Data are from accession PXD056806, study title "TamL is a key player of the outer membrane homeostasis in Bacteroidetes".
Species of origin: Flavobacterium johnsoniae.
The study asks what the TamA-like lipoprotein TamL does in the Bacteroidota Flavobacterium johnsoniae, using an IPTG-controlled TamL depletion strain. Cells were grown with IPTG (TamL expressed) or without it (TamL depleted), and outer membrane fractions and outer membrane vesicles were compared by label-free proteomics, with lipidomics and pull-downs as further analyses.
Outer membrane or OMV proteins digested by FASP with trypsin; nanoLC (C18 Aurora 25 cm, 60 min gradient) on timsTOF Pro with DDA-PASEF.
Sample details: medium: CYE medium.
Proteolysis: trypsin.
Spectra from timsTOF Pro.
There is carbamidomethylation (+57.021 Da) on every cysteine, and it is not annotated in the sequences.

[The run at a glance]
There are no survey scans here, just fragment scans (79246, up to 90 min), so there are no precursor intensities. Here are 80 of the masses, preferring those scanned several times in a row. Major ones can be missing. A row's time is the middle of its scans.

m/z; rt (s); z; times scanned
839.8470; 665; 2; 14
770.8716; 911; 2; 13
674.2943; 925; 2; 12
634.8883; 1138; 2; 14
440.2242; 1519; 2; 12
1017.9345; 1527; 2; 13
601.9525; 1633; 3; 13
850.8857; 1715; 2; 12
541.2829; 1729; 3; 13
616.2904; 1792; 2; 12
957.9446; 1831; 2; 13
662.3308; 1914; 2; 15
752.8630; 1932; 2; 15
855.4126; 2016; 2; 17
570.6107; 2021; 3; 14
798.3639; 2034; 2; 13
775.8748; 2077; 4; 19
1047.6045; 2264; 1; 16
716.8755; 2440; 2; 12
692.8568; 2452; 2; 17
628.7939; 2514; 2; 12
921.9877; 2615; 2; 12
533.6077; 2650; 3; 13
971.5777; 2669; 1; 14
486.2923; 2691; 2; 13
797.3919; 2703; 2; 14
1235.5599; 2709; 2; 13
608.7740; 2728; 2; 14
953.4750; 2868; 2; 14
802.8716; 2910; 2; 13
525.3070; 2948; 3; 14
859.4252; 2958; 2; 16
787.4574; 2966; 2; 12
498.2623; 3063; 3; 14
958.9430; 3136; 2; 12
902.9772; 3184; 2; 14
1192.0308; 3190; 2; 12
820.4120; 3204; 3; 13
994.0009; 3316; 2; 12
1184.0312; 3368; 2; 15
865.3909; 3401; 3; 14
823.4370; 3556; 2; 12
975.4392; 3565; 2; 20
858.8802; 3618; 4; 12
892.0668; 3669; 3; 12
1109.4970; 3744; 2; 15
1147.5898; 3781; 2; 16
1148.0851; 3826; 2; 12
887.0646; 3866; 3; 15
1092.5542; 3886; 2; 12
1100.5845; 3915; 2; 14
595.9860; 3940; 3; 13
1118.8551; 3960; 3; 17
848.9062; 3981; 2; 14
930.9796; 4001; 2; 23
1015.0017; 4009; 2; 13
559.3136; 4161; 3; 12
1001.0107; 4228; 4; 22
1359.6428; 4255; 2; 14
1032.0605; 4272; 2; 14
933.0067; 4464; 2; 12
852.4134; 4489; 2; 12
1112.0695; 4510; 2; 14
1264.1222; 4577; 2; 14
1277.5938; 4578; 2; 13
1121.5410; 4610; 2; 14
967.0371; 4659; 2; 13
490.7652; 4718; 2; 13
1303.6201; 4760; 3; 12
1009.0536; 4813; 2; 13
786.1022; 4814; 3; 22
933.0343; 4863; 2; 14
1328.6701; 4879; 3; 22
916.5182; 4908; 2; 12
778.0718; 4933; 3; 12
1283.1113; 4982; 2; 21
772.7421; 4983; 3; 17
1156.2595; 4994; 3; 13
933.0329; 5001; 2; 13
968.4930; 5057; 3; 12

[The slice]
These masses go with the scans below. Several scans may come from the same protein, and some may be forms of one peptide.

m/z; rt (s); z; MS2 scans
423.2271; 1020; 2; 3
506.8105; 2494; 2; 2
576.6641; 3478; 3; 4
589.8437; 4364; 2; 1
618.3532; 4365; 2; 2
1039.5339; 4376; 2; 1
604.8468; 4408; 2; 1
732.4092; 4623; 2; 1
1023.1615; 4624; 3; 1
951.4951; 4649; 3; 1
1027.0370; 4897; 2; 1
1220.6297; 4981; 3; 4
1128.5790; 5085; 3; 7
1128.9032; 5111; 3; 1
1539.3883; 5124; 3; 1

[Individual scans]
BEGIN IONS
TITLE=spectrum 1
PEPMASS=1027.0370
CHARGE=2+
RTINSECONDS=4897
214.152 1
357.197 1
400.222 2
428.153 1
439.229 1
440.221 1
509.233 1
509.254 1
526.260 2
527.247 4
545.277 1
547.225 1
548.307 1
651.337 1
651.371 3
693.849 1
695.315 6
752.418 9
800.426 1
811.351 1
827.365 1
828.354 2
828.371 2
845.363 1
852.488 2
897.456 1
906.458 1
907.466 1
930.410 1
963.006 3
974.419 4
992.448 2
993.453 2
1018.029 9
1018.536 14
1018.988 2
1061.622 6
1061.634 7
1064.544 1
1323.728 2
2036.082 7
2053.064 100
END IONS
Potential peptides: {"QLGTGSWDFPLVTEYVIK": 0.90}
Fragment assignments:
- 214.152: a2+
- 400.222: b4+
- 439.229: b5-H2O+
- 526.260: b6-H2O+
- 527.247: b6-NH3+
- 651.371: y5+
- 752.418: y6+
- 827.365: b8-H2O+
- 828.354: b8-NH3+
- 897.456: y16-H2O++
- 906.458: y16++
- 963.006: y17++
- 992.448: b9+
- 993.453: b9+ isotope
- 1018.029: prec-H2O++
- 1018.536: prec-H2O++ isotope
- 1061.622: y9+
- 1323.728: y11+
- 2053.064: prec+

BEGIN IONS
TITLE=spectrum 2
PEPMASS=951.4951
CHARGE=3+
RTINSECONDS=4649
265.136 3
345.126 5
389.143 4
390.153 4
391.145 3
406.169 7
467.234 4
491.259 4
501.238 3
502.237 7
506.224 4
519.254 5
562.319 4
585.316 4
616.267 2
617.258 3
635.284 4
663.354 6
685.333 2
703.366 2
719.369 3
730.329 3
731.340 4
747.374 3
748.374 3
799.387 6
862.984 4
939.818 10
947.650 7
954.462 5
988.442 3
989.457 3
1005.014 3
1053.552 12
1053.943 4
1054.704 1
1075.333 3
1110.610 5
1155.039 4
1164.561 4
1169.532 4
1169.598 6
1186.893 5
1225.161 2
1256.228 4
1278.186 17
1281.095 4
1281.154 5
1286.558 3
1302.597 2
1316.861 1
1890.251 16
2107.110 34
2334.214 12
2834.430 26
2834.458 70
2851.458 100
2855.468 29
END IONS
Potential peptides: {"QYNLDLPNTAGDILFGKFGIEAGKDR": 0.60, "another sequence or form": 0.40}
Fragment assignments:
- 265.136: y5-NH3++
- 389.143: b3-NH3+
- 406.169: b3+
- 491.259: a4+
- 501.238: b4-H2O+
- 502.237: b4-NH3+
- 519.254: b4+
- 616.267: b5-H2O+
- 617.258: b5-NH3+
- 719.369: a6+
- 730.329: b6-NH3+
- 747.374: b6+
- 1005.014: y19++
- 1053.552: y20++
- 1281.154: y24++
- 1302.597: b12+
- 2334.214: y22+

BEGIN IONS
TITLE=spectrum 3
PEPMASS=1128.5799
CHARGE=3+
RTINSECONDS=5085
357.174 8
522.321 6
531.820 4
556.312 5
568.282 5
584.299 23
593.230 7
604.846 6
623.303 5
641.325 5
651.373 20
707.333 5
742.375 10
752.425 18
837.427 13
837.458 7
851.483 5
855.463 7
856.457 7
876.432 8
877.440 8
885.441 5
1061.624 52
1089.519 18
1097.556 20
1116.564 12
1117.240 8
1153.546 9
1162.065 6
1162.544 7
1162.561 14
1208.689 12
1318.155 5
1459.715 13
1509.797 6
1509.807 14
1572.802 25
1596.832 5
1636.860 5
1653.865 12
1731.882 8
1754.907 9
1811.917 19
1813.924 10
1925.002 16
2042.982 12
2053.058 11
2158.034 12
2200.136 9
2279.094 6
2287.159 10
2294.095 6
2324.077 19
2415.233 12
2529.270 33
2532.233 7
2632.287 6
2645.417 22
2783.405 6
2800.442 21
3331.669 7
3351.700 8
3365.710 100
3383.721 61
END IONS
Relative to scan 1, this peptide measures about 1330.66 Da heavier. The peaks in common include that scan's y5+, y6+ and y9+.
Potential peptides: {"EINNLGTINQSFQLGTGSWDFPLVTEYVIK": 0.98}
Fragment assignments:
- 357.174: b3+
- 522.321: y4+
- 556.312: a5+
- 584.299: b5+
- 604.846: y10++
- 623.303: b6-H2O+
- 641.325: b6+
- 651.373: y5+
- 742.375: b7+
- 752.425: y6+
- 837.458: b8-H2O+
- 851.483: y7+
- 855.463: b8+
- 1061.624: y9+
- 1097.556: b10+
- 1208.689: y10+
- 1459.715: b13+
- 1509.797: y12+
- 1572.802: b14+
- 1596.832: y13+
- 1653.865: y14+
- 1754.907: y15+
- 1811.917: y16+
- 1925.002: y17+
- 2042.982: b19-H2O+
- 2053.058: y18+
- 2158.034: b20-H2O+
- 2200.136: y19+
- 2287.159: y20+
- 2415.233: y21+
- 2529.270: y22+
- 2632.287: b24+
- 2783.405: y25-NH3+
- 2800.442: y25+
- 3383.721: prec+

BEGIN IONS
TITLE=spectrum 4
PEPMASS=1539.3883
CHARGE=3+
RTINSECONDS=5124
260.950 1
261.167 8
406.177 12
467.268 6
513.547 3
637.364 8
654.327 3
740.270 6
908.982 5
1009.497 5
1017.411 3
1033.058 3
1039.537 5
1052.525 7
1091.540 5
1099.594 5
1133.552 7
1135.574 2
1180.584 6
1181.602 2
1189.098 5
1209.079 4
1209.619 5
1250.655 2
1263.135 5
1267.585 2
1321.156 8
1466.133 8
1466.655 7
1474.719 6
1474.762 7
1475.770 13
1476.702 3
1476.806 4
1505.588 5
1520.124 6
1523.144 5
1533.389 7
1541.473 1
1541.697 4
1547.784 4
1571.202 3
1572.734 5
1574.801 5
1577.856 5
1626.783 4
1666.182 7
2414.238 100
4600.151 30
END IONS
Potential peptides: {"NYQYGDQFNYAGTFFYLFNANDFQIVPQAGLAGEVYQTNK": 0.60, "another sequence or form": 0.40}
Fragment assignments:
- 406.177: b3+
- 1009.497: y9+
- 1039.537: y19++
- 1180.584: y22-NH3++
- 1189.098: y22++
- 1250.655: y12+
- 1475.770: y14+
- 1505.588: b13-NH3+
- 1533.389: prec-H2O+++
- 1547.784: y27++
- 1574.801: y15+
- 1626.783: y29++

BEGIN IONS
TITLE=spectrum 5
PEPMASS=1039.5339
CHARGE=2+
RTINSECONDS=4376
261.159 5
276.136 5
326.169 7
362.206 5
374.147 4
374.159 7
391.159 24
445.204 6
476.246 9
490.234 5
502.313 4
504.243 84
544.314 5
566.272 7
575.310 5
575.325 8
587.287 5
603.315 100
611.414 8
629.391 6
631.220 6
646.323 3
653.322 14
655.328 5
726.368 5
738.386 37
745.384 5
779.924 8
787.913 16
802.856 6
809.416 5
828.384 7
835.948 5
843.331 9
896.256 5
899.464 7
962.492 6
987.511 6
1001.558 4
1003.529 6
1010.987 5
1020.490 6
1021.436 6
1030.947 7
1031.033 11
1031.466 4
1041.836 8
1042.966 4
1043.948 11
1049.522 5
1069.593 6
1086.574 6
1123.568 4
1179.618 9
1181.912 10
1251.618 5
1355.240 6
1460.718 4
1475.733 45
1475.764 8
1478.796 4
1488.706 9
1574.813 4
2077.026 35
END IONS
Potential peptides: {"DFQIVPQAGLAGEVYQTNK": 0.80, "another sequence or form": 0.20}
Fragment assignments:
- 261.159: y2+
- 276.136: internal FQ
- 362.206: y3+
- 391.159: b3+
- 504.243: b4+
- 603.315: b5+
- 653.322: y5+
- 738.386: y14++
- 787.913: y15++
- 835.948: y16-NH3++
- 899.464: b8+
- 1031.033: prec-NH3++
- 1123.568: b11-NH3+
- 1179.618: y11+
- 1475.764: y14+
- 1574.813: y15+

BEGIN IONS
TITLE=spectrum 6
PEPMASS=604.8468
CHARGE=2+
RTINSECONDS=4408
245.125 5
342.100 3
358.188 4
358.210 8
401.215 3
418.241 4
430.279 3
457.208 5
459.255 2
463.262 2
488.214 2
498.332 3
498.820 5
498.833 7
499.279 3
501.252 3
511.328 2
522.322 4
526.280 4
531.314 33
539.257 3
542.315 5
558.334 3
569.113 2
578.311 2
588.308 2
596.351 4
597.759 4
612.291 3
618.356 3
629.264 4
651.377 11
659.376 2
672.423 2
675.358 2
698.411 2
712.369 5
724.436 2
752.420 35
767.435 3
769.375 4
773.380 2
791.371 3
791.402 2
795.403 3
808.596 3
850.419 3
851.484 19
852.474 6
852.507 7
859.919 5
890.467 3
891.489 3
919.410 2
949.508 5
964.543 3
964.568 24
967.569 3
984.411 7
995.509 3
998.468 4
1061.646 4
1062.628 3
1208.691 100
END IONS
Against scan 3, the neutral mass is about 2175.04 Da lighter. The peaks in common include scan 3's y4+, y5+, y6+ and y7+.
Potential peptides: {"FPLVTEYVIK": 0.99}
Fragment assignments:
- 245.125: b2+
- 358.210: b3+
- 522.322: y4+
- 531.314: y9++
- 558.334: b5+
- 651.377: y5+
- 752.420: y6+
- 850.419: b7+
- 851.484: y7+
- 949.508: b8+
- 964.568: y8+
- 1208.691: prec+

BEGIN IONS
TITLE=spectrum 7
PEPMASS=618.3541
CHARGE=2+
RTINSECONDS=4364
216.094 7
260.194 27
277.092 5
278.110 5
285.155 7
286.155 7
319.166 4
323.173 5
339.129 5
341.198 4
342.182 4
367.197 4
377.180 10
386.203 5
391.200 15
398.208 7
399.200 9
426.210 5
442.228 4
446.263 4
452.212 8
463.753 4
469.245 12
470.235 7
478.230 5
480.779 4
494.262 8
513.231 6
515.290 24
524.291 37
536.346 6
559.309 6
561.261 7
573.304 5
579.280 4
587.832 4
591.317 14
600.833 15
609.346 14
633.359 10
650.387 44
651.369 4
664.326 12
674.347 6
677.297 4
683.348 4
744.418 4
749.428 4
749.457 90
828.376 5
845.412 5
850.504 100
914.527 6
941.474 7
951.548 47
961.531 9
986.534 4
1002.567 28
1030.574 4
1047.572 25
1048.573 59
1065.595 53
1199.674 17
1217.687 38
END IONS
Potential peptides: {"GLNTTVNYILK": 0.99}
Fragment assignments:
- 260.194: y2+
- 285.155: b3+
- 377.180: internal VNY
- 386.203: b4+
- 391.200: internal NYI
- 469.245: b5-H2O+
- 478.230: internal TVNY
- 524.291: y9-H2O++
- 536.346: y4+
- 609.346: prec-H2O++
- 633.359: y5-NH3+
- 650.387: y5+
- 749.457: y6+
- 845.412: b8-H2O+
- 850.504: y7+
- 951.548: y8+
- 1047.572: y9-H2O+
- 1048.573: y9-NH3+
- 1065.595: y9+

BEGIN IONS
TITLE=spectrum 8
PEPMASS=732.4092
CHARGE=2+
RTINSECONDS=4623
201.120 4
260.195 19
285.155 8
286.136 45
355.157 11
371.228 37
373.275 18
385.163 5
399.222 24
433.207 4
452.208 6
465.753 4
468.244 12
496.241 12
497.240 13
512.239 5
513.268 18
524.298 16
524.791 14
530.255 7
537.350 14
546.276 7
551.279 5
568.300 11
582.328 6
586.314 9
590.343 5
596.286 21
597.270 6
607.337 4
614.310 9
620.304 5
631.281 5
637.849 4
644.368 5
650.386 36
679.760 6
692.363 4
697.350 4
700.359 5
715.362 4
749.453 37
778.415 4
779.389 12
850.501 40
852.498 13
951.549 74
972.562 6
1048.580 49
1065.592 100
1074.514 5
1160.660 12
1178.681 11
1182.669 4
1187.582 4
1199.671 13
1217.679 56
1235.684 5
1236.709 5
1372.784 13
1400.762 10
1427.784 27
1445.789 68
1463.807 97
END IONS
Against scan 7, this peptide measures about 228.11 Da heavier. Recurring here: scan 7's y2+, y5+, y6+, y7+, y8+ and y9+. Moved by the same mass: scan 7's b3+ to 513.268 (b5+ here), b4+ to 614.310 (b6+ here).
Potential peptides: {"N(deam)LGLNTTVNYILK": 0.95}
Fragment assignments:
- 201.120: a2+
- 260.195: y2+
- 285.155: internal GLN
- 286.136: b3+
- 371.228: a4+
- 373.275: y3+
- 399.222: b4+
- 496.241: b5-NH3+
- 513.268: b5+
- 524.298: y9-H2O++
- 524.791: y9-NH3++
- 586.314: a6+
- 614.310: b6+
- 650.386: y5+
- 697.350: b7-H2O+
- 715.362: b7+
- 749.453: y6+
- 850.501: y7+
- 951.549: y8+
- 1048.580: y9-NH3+
- 1065.592: y9+
- 1074.514: b10-NH3+
- 1160.660: y10-H2O+
- 1178.681: y10+
- 1187.582: b11-NH3+
- 1217.679: y11-H2O+
- 1235.684: y11+
- 1463.807: prec+

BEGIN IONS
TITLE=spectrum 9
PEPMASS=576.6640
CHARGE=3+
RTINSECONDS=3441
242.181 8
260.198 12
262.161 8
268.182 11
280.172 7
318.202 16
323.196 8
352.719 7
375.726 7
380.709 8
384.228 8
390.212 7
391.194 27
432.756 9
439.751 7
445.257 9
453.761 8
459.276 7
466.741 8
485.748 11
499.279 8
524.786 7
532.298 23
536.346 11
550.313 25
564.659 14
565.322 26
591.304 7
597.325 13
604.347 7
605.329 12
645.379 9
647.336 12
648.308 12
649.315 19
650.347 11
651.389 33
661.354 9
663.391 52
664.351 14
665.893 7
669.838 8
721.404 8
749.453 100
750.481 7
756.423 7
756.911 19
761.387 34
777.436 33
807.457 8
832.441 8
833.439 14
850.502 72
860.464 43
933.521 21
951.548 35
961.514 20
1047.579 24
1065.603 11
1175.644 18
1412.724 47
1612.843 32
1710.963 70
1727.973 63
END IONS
Against scan 7, this peptide measures about 492.28 Da heavier. The peaks in common include that scan's y2+, y4+, y6+, y7+, y8+ and y9+. Moved by the same mass: scan 7's b3+ to 777.436 (b7+ here).
Potential peptides: {"HKNLGLNTTVNYILK": 0.99}
Fragment assignments:
- 260.198: y2+
- 323.196: b6-H2O++
- 380.709: b7-NH3++
- 439.751: b8++
- 524.786: y9-NH3++
- 532.298: b5-H2O+
- 536.346: y4+
- 550.313: b5+
- 645.379: b6-H2O+
- 663.391: b6+
- 665.893: y12-H2O++
- 669.838: b12-NH3++
- 749.453: y6+
- 777.436: b7+
- 850.502: y7+
- 860.464: b8-H2O+
- 951.548: y8+
- 961.514: b9-H2O+
- 1047.579: y9-H2O+
- 1065.603: y9+
- 1727.973: prec+

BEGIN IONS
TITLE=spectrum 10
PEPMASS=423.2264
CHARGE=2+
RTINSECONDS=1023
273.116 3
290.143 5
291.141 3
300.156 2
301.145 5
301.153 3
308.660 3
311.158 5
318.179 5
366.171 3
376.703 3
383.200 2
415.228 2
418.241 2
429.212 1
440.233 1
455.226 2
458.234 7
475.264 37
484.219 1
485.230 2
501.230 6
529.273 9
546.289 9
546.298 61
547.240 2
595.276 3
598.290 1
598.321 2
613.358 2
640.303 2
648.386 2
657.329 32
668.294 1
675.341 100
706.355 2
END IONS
Potential peptides: {"GIEAGKDR": 0.99}
Fragment assignments:
- 273.116: y2-NH3+
- 290.143: y2+
- 300.156: b3+
- 301.153: internal GKD
- 418.241: y3+
- 458.234: y4-NH3+
- 475.264: y4+
- 529.273: y5-NH3+
- 546.298: y5+
- 657.329: y6-H2O+
- 675.341: y6+

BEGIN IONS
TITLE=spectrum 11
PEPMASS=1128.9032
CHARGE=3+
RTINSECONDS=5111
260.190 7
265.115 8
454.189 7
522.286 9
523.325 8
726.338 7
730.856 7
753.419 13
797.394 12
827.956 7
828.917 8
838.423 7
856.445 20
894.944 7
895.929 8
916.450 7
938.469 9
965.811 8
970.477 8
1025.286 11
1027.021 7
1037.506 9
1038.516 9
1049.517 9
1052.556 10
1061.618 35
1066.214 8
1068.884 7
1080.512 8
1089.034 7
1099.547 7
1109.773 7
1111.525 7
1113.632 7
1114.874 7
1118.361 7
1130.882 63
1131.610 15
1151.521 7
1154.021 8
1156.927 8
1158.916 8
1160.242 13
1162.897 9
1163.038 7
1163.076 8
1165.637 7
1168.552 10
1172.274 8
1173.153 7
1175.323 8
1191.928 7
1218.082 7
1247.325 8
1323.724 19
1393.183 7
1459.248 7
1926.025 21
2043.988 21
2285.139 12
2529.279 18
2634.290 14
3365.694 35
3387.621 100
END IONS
Potential peptides: {"EIN(deam)NLGTINQSFQLGTGSWDFPLVTEYVIK": 0.30, "EINN(deam)LGTINQSFQLGTGSWDFPLVTEYVIK": 0.30, "another sequence or form": 0.40}
Fragment assignments for the leading candidate:
- 454.189: b4-H2O+
- 726.338: b7-NH3+
- 838.423: b8-H2O+
- 856.445: b8+
- 970.477: b9+
- 1027.021: y18++
- 1061.618: y9+
- 1080.512: b10-H2O+
- 1168.552: b11-NH3+
- 1323.724: y11+
- 2043.988: b19-H2O+
- 2529.279: y22+

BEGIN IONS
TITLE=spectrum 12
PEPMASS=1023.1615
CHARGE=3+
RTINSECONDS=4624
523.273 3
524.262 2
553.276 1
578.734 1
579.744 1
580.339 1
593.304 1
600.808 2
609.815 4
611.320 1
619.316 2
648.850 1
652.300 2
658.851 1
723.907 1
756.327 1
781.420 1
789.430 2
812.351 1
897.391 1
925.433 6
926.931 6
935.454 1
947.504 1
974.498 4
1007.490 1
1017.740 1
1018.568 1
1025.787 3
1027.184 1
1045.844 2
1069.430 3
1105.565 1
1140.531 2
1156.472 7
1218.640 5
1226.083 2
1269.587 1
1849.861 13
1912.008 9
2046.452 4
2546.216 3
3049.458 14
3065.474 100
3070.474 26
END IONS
Potential peptides: {"DRFSIGINAMLPIQQNLSN(deam)GNMEANYR": 0.85, "another sequence or form": 0.15}
Fragment assignments:
- 553.276: b10++
- 578.734: y10++
- 600.808: b11-H2O++
- 609.815: b11++
- 619.316: b5+
- 652.300: y5+
- 756.327: y13++
- 789.430: b7+
- 897.391: y7+
- 925.433: y16++
- 947.504: b17-H2O++
- 974.498: b9+
- 1069.430: y9+
- 1105.565: b10+
- 1156.472: y10+
- 1218.640: b11+
- 1849.861: y16+
- 1912.008: b17+

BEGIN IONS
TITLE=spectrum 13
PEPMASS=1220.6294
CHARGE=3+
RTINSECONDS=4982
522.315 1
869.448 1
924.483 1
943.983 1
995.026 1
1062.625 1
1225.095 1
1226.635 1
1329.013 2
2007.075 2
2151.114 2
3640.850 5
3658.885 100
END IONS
Potential peptides: no peptide assigned

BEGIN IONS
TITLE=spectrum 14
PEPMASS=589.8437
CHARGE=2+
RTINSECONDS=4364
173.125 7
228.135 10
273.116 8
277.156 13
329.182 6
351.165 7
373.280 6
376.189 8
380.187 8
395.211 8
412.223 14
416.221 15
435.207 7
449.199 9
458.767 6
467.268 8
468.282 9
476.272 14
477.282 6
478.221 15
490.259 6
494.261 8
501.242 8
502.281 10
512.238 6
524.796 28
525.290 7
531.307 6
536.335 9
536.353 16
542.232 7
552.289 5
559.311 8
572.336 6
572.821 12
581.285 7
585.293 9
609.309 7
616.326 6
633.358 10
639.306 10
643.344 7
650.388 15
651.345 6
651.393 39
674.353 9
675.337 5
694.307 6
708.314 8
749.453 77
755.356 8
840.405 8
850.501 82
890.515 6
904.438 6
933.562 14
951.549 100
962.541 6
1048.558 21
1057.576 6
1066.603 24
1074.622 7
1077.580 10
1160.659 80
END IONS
Relative to scan 7, the neutral mass is about 57.02 Da lighter. Recurring here: that scan's y4+, y5+, y6+, y7+ and y8+. Shifted by that mass: that scan's b3+ to 228.135 (b2+ here), b4+ to 329.182 (b3+ here).
Potential peptides: {"LNTTVNYILK": 0.99}
Fragment assignments:
- 228.135: b2+
- 277.156: internal YI
- 329.182: b3+
- 373.280: y3+
- 412.223: b4-H2O+
- 467.268: y8-H2O++
- 476.272: y8++
- 524.796: y9-NH3++
- 536.353: y4+
- 633.358: y5-NH3+
- 643.344: b6+
- 650.388: y5+
- 749.453: y6+
- 850.501: y7+
- 951.549: y8+
- 1048.558: y9-NH3+

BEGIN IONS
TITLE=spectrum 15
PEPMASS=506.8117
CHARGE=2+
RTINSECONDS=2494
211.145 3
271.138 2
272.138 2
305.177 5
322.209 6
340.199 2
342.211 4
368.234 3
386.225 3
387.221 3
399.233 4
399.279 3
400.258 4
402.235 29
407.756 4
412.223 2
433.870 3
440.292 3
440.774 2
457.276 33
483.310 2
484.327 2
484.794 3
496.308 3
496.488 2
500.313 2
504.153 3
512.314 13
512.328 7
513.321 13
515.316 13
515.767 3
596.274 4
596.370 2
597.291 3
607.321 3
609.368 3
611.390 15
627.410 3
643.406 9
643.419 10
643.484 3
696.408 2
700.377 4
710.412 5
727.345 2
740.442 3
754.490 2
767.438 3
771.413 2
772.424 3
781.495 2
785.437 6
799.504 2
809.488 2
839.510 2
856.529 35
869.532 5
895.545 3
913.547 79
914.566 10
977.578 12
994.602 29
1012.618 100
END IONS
Potential peptides: {"VGGGVKIPTGK": 0.99}
Fragment assignments:
- 211.145: internal IP
- 271.138: b4+
- 305.177: y3+
- 322.209: y6++
- 342.211: internal GGVK
- 400.258: y8++
- 402.235: y4+
- 457.276: y10++
- 515.316: y5+
- 611.390: b7+
- 643.419: y6+
- 781.495: y8-H2O+
- 799.504: y8+
- 809.488: b9+
- 839.510: y9-NH3+
- 856.529: y9+
- 895.545: y10-H2O+
- 913.547: y10+
- 1012.618: prec+

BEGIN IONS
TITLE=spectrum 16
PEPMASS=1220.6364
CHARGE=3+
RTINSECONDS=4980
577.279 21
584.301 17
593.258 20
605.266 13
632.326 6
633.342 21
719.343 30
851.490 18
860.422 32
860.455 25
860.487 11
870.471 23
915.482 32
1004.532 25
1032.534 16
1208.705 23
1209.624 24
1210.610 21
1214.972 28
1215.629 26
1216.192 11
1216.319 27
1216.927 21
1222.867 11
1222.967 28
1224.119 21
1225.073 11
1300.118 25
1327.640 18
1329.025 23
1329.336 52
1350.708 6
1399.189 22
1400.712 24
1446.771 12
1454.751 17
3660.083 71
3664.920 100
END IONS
Potential peptides: {"FKEIN(deam)NLGTINQSFQLGTGSWDFPLVTEYVIK": 0.25, "FKEINN(deam)LGTINQSFQLGTGSWDFPLVTEYVIK": 0.20, "FKEINNLGTINQSFQLGTGSWDFPLVTEYVIK via the M+1 peak": 0.10, "another sequence or form": 0.45}
Fragment assignments for the leading candidate:
- 851.490: y7+
- 860.455: b7+
- 1032.534: b19++
- 1208.705: y10+
- 1214.972: prec-NH3+++
- 1300.118: b23++
- 1400.712: y25++
- 1454.751: b26++

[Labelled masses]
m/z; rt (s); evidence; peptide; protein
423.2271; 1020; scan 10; GIEAGKDR; Transporter (A0A1M5JLB0)
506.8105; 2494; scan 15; VGGGVKIPTGK; Transporter (A0A1M5JLB0)
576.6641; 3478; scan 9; HKNLGLNTTVNYILK; Transporter (A0A1M5JLB0)
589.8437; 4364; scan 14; LNTTVNYILK; Transporter (A0A1M5JLB0)
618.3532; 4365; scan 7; GLNTTVNYILK; Transporter (A0A1M5JLB0)
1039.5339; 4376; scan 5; DFQIVPQAGLAGEVYQTNK (uncertain); Transporter (A0A1M5JLB0), if the peptide is right
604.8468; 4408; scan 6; FPLVTEYVIK; Transporter (A0A1M5JLB0)
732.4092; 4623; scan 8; N(deam)LGLNTTVNYILK; Transporter (A0A1M5JLB0)
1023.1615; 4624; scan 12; DRFSIGINAMLPIQQNLSN(deam)GNMEANYR; Transporter (A0A1M5JLB0)
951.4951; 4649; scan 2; QYNLDLPNTAGDILFGKFGIEAGKDR (uncertain); Transporter (A0A1M5JLB0), if the peptide is right
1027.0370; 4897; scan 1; QLGTGSWDFPLVTEYVIK; Transporter (A0A1M5JLB0)
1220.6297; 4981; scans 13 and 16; FKEIN(deam)NLGTINQSFQLGTGSWDFPLVTEYVIK (only a guess); Transporter (A0A1M5JLB0), if the peptide is right
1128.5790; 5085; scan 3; EINNLGTINQSFQLGTGSWDFPLVTEYVIK; Transporter (A0A1M5JLB0)
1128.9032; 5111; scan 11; EIN(deam)NLGTINQSFQLGTGSWDFPLVTEYVIK (only a guess); Transporter (A0A1M5JLB0), if the peptide is right
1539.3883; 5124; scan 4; NYQYGDQFNYAGTFFYLFNANDFQIVPQAGLAGEVYQTNK (uncertain); Transporter (A0A1M5JLB0), if the peptide is right

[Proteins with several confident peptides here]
- Scans 1, 3, 6, 7, 8, 9, 10, 12, 14 and 15: 10 peptides of Transporter (SAMN05444388_102590, A0A1M5JLB0). These scans cover residues 157-167, 170-214 and 278-310 of its 319 residues. Scans 2, 4, 5, 11 and 16 may belong here too.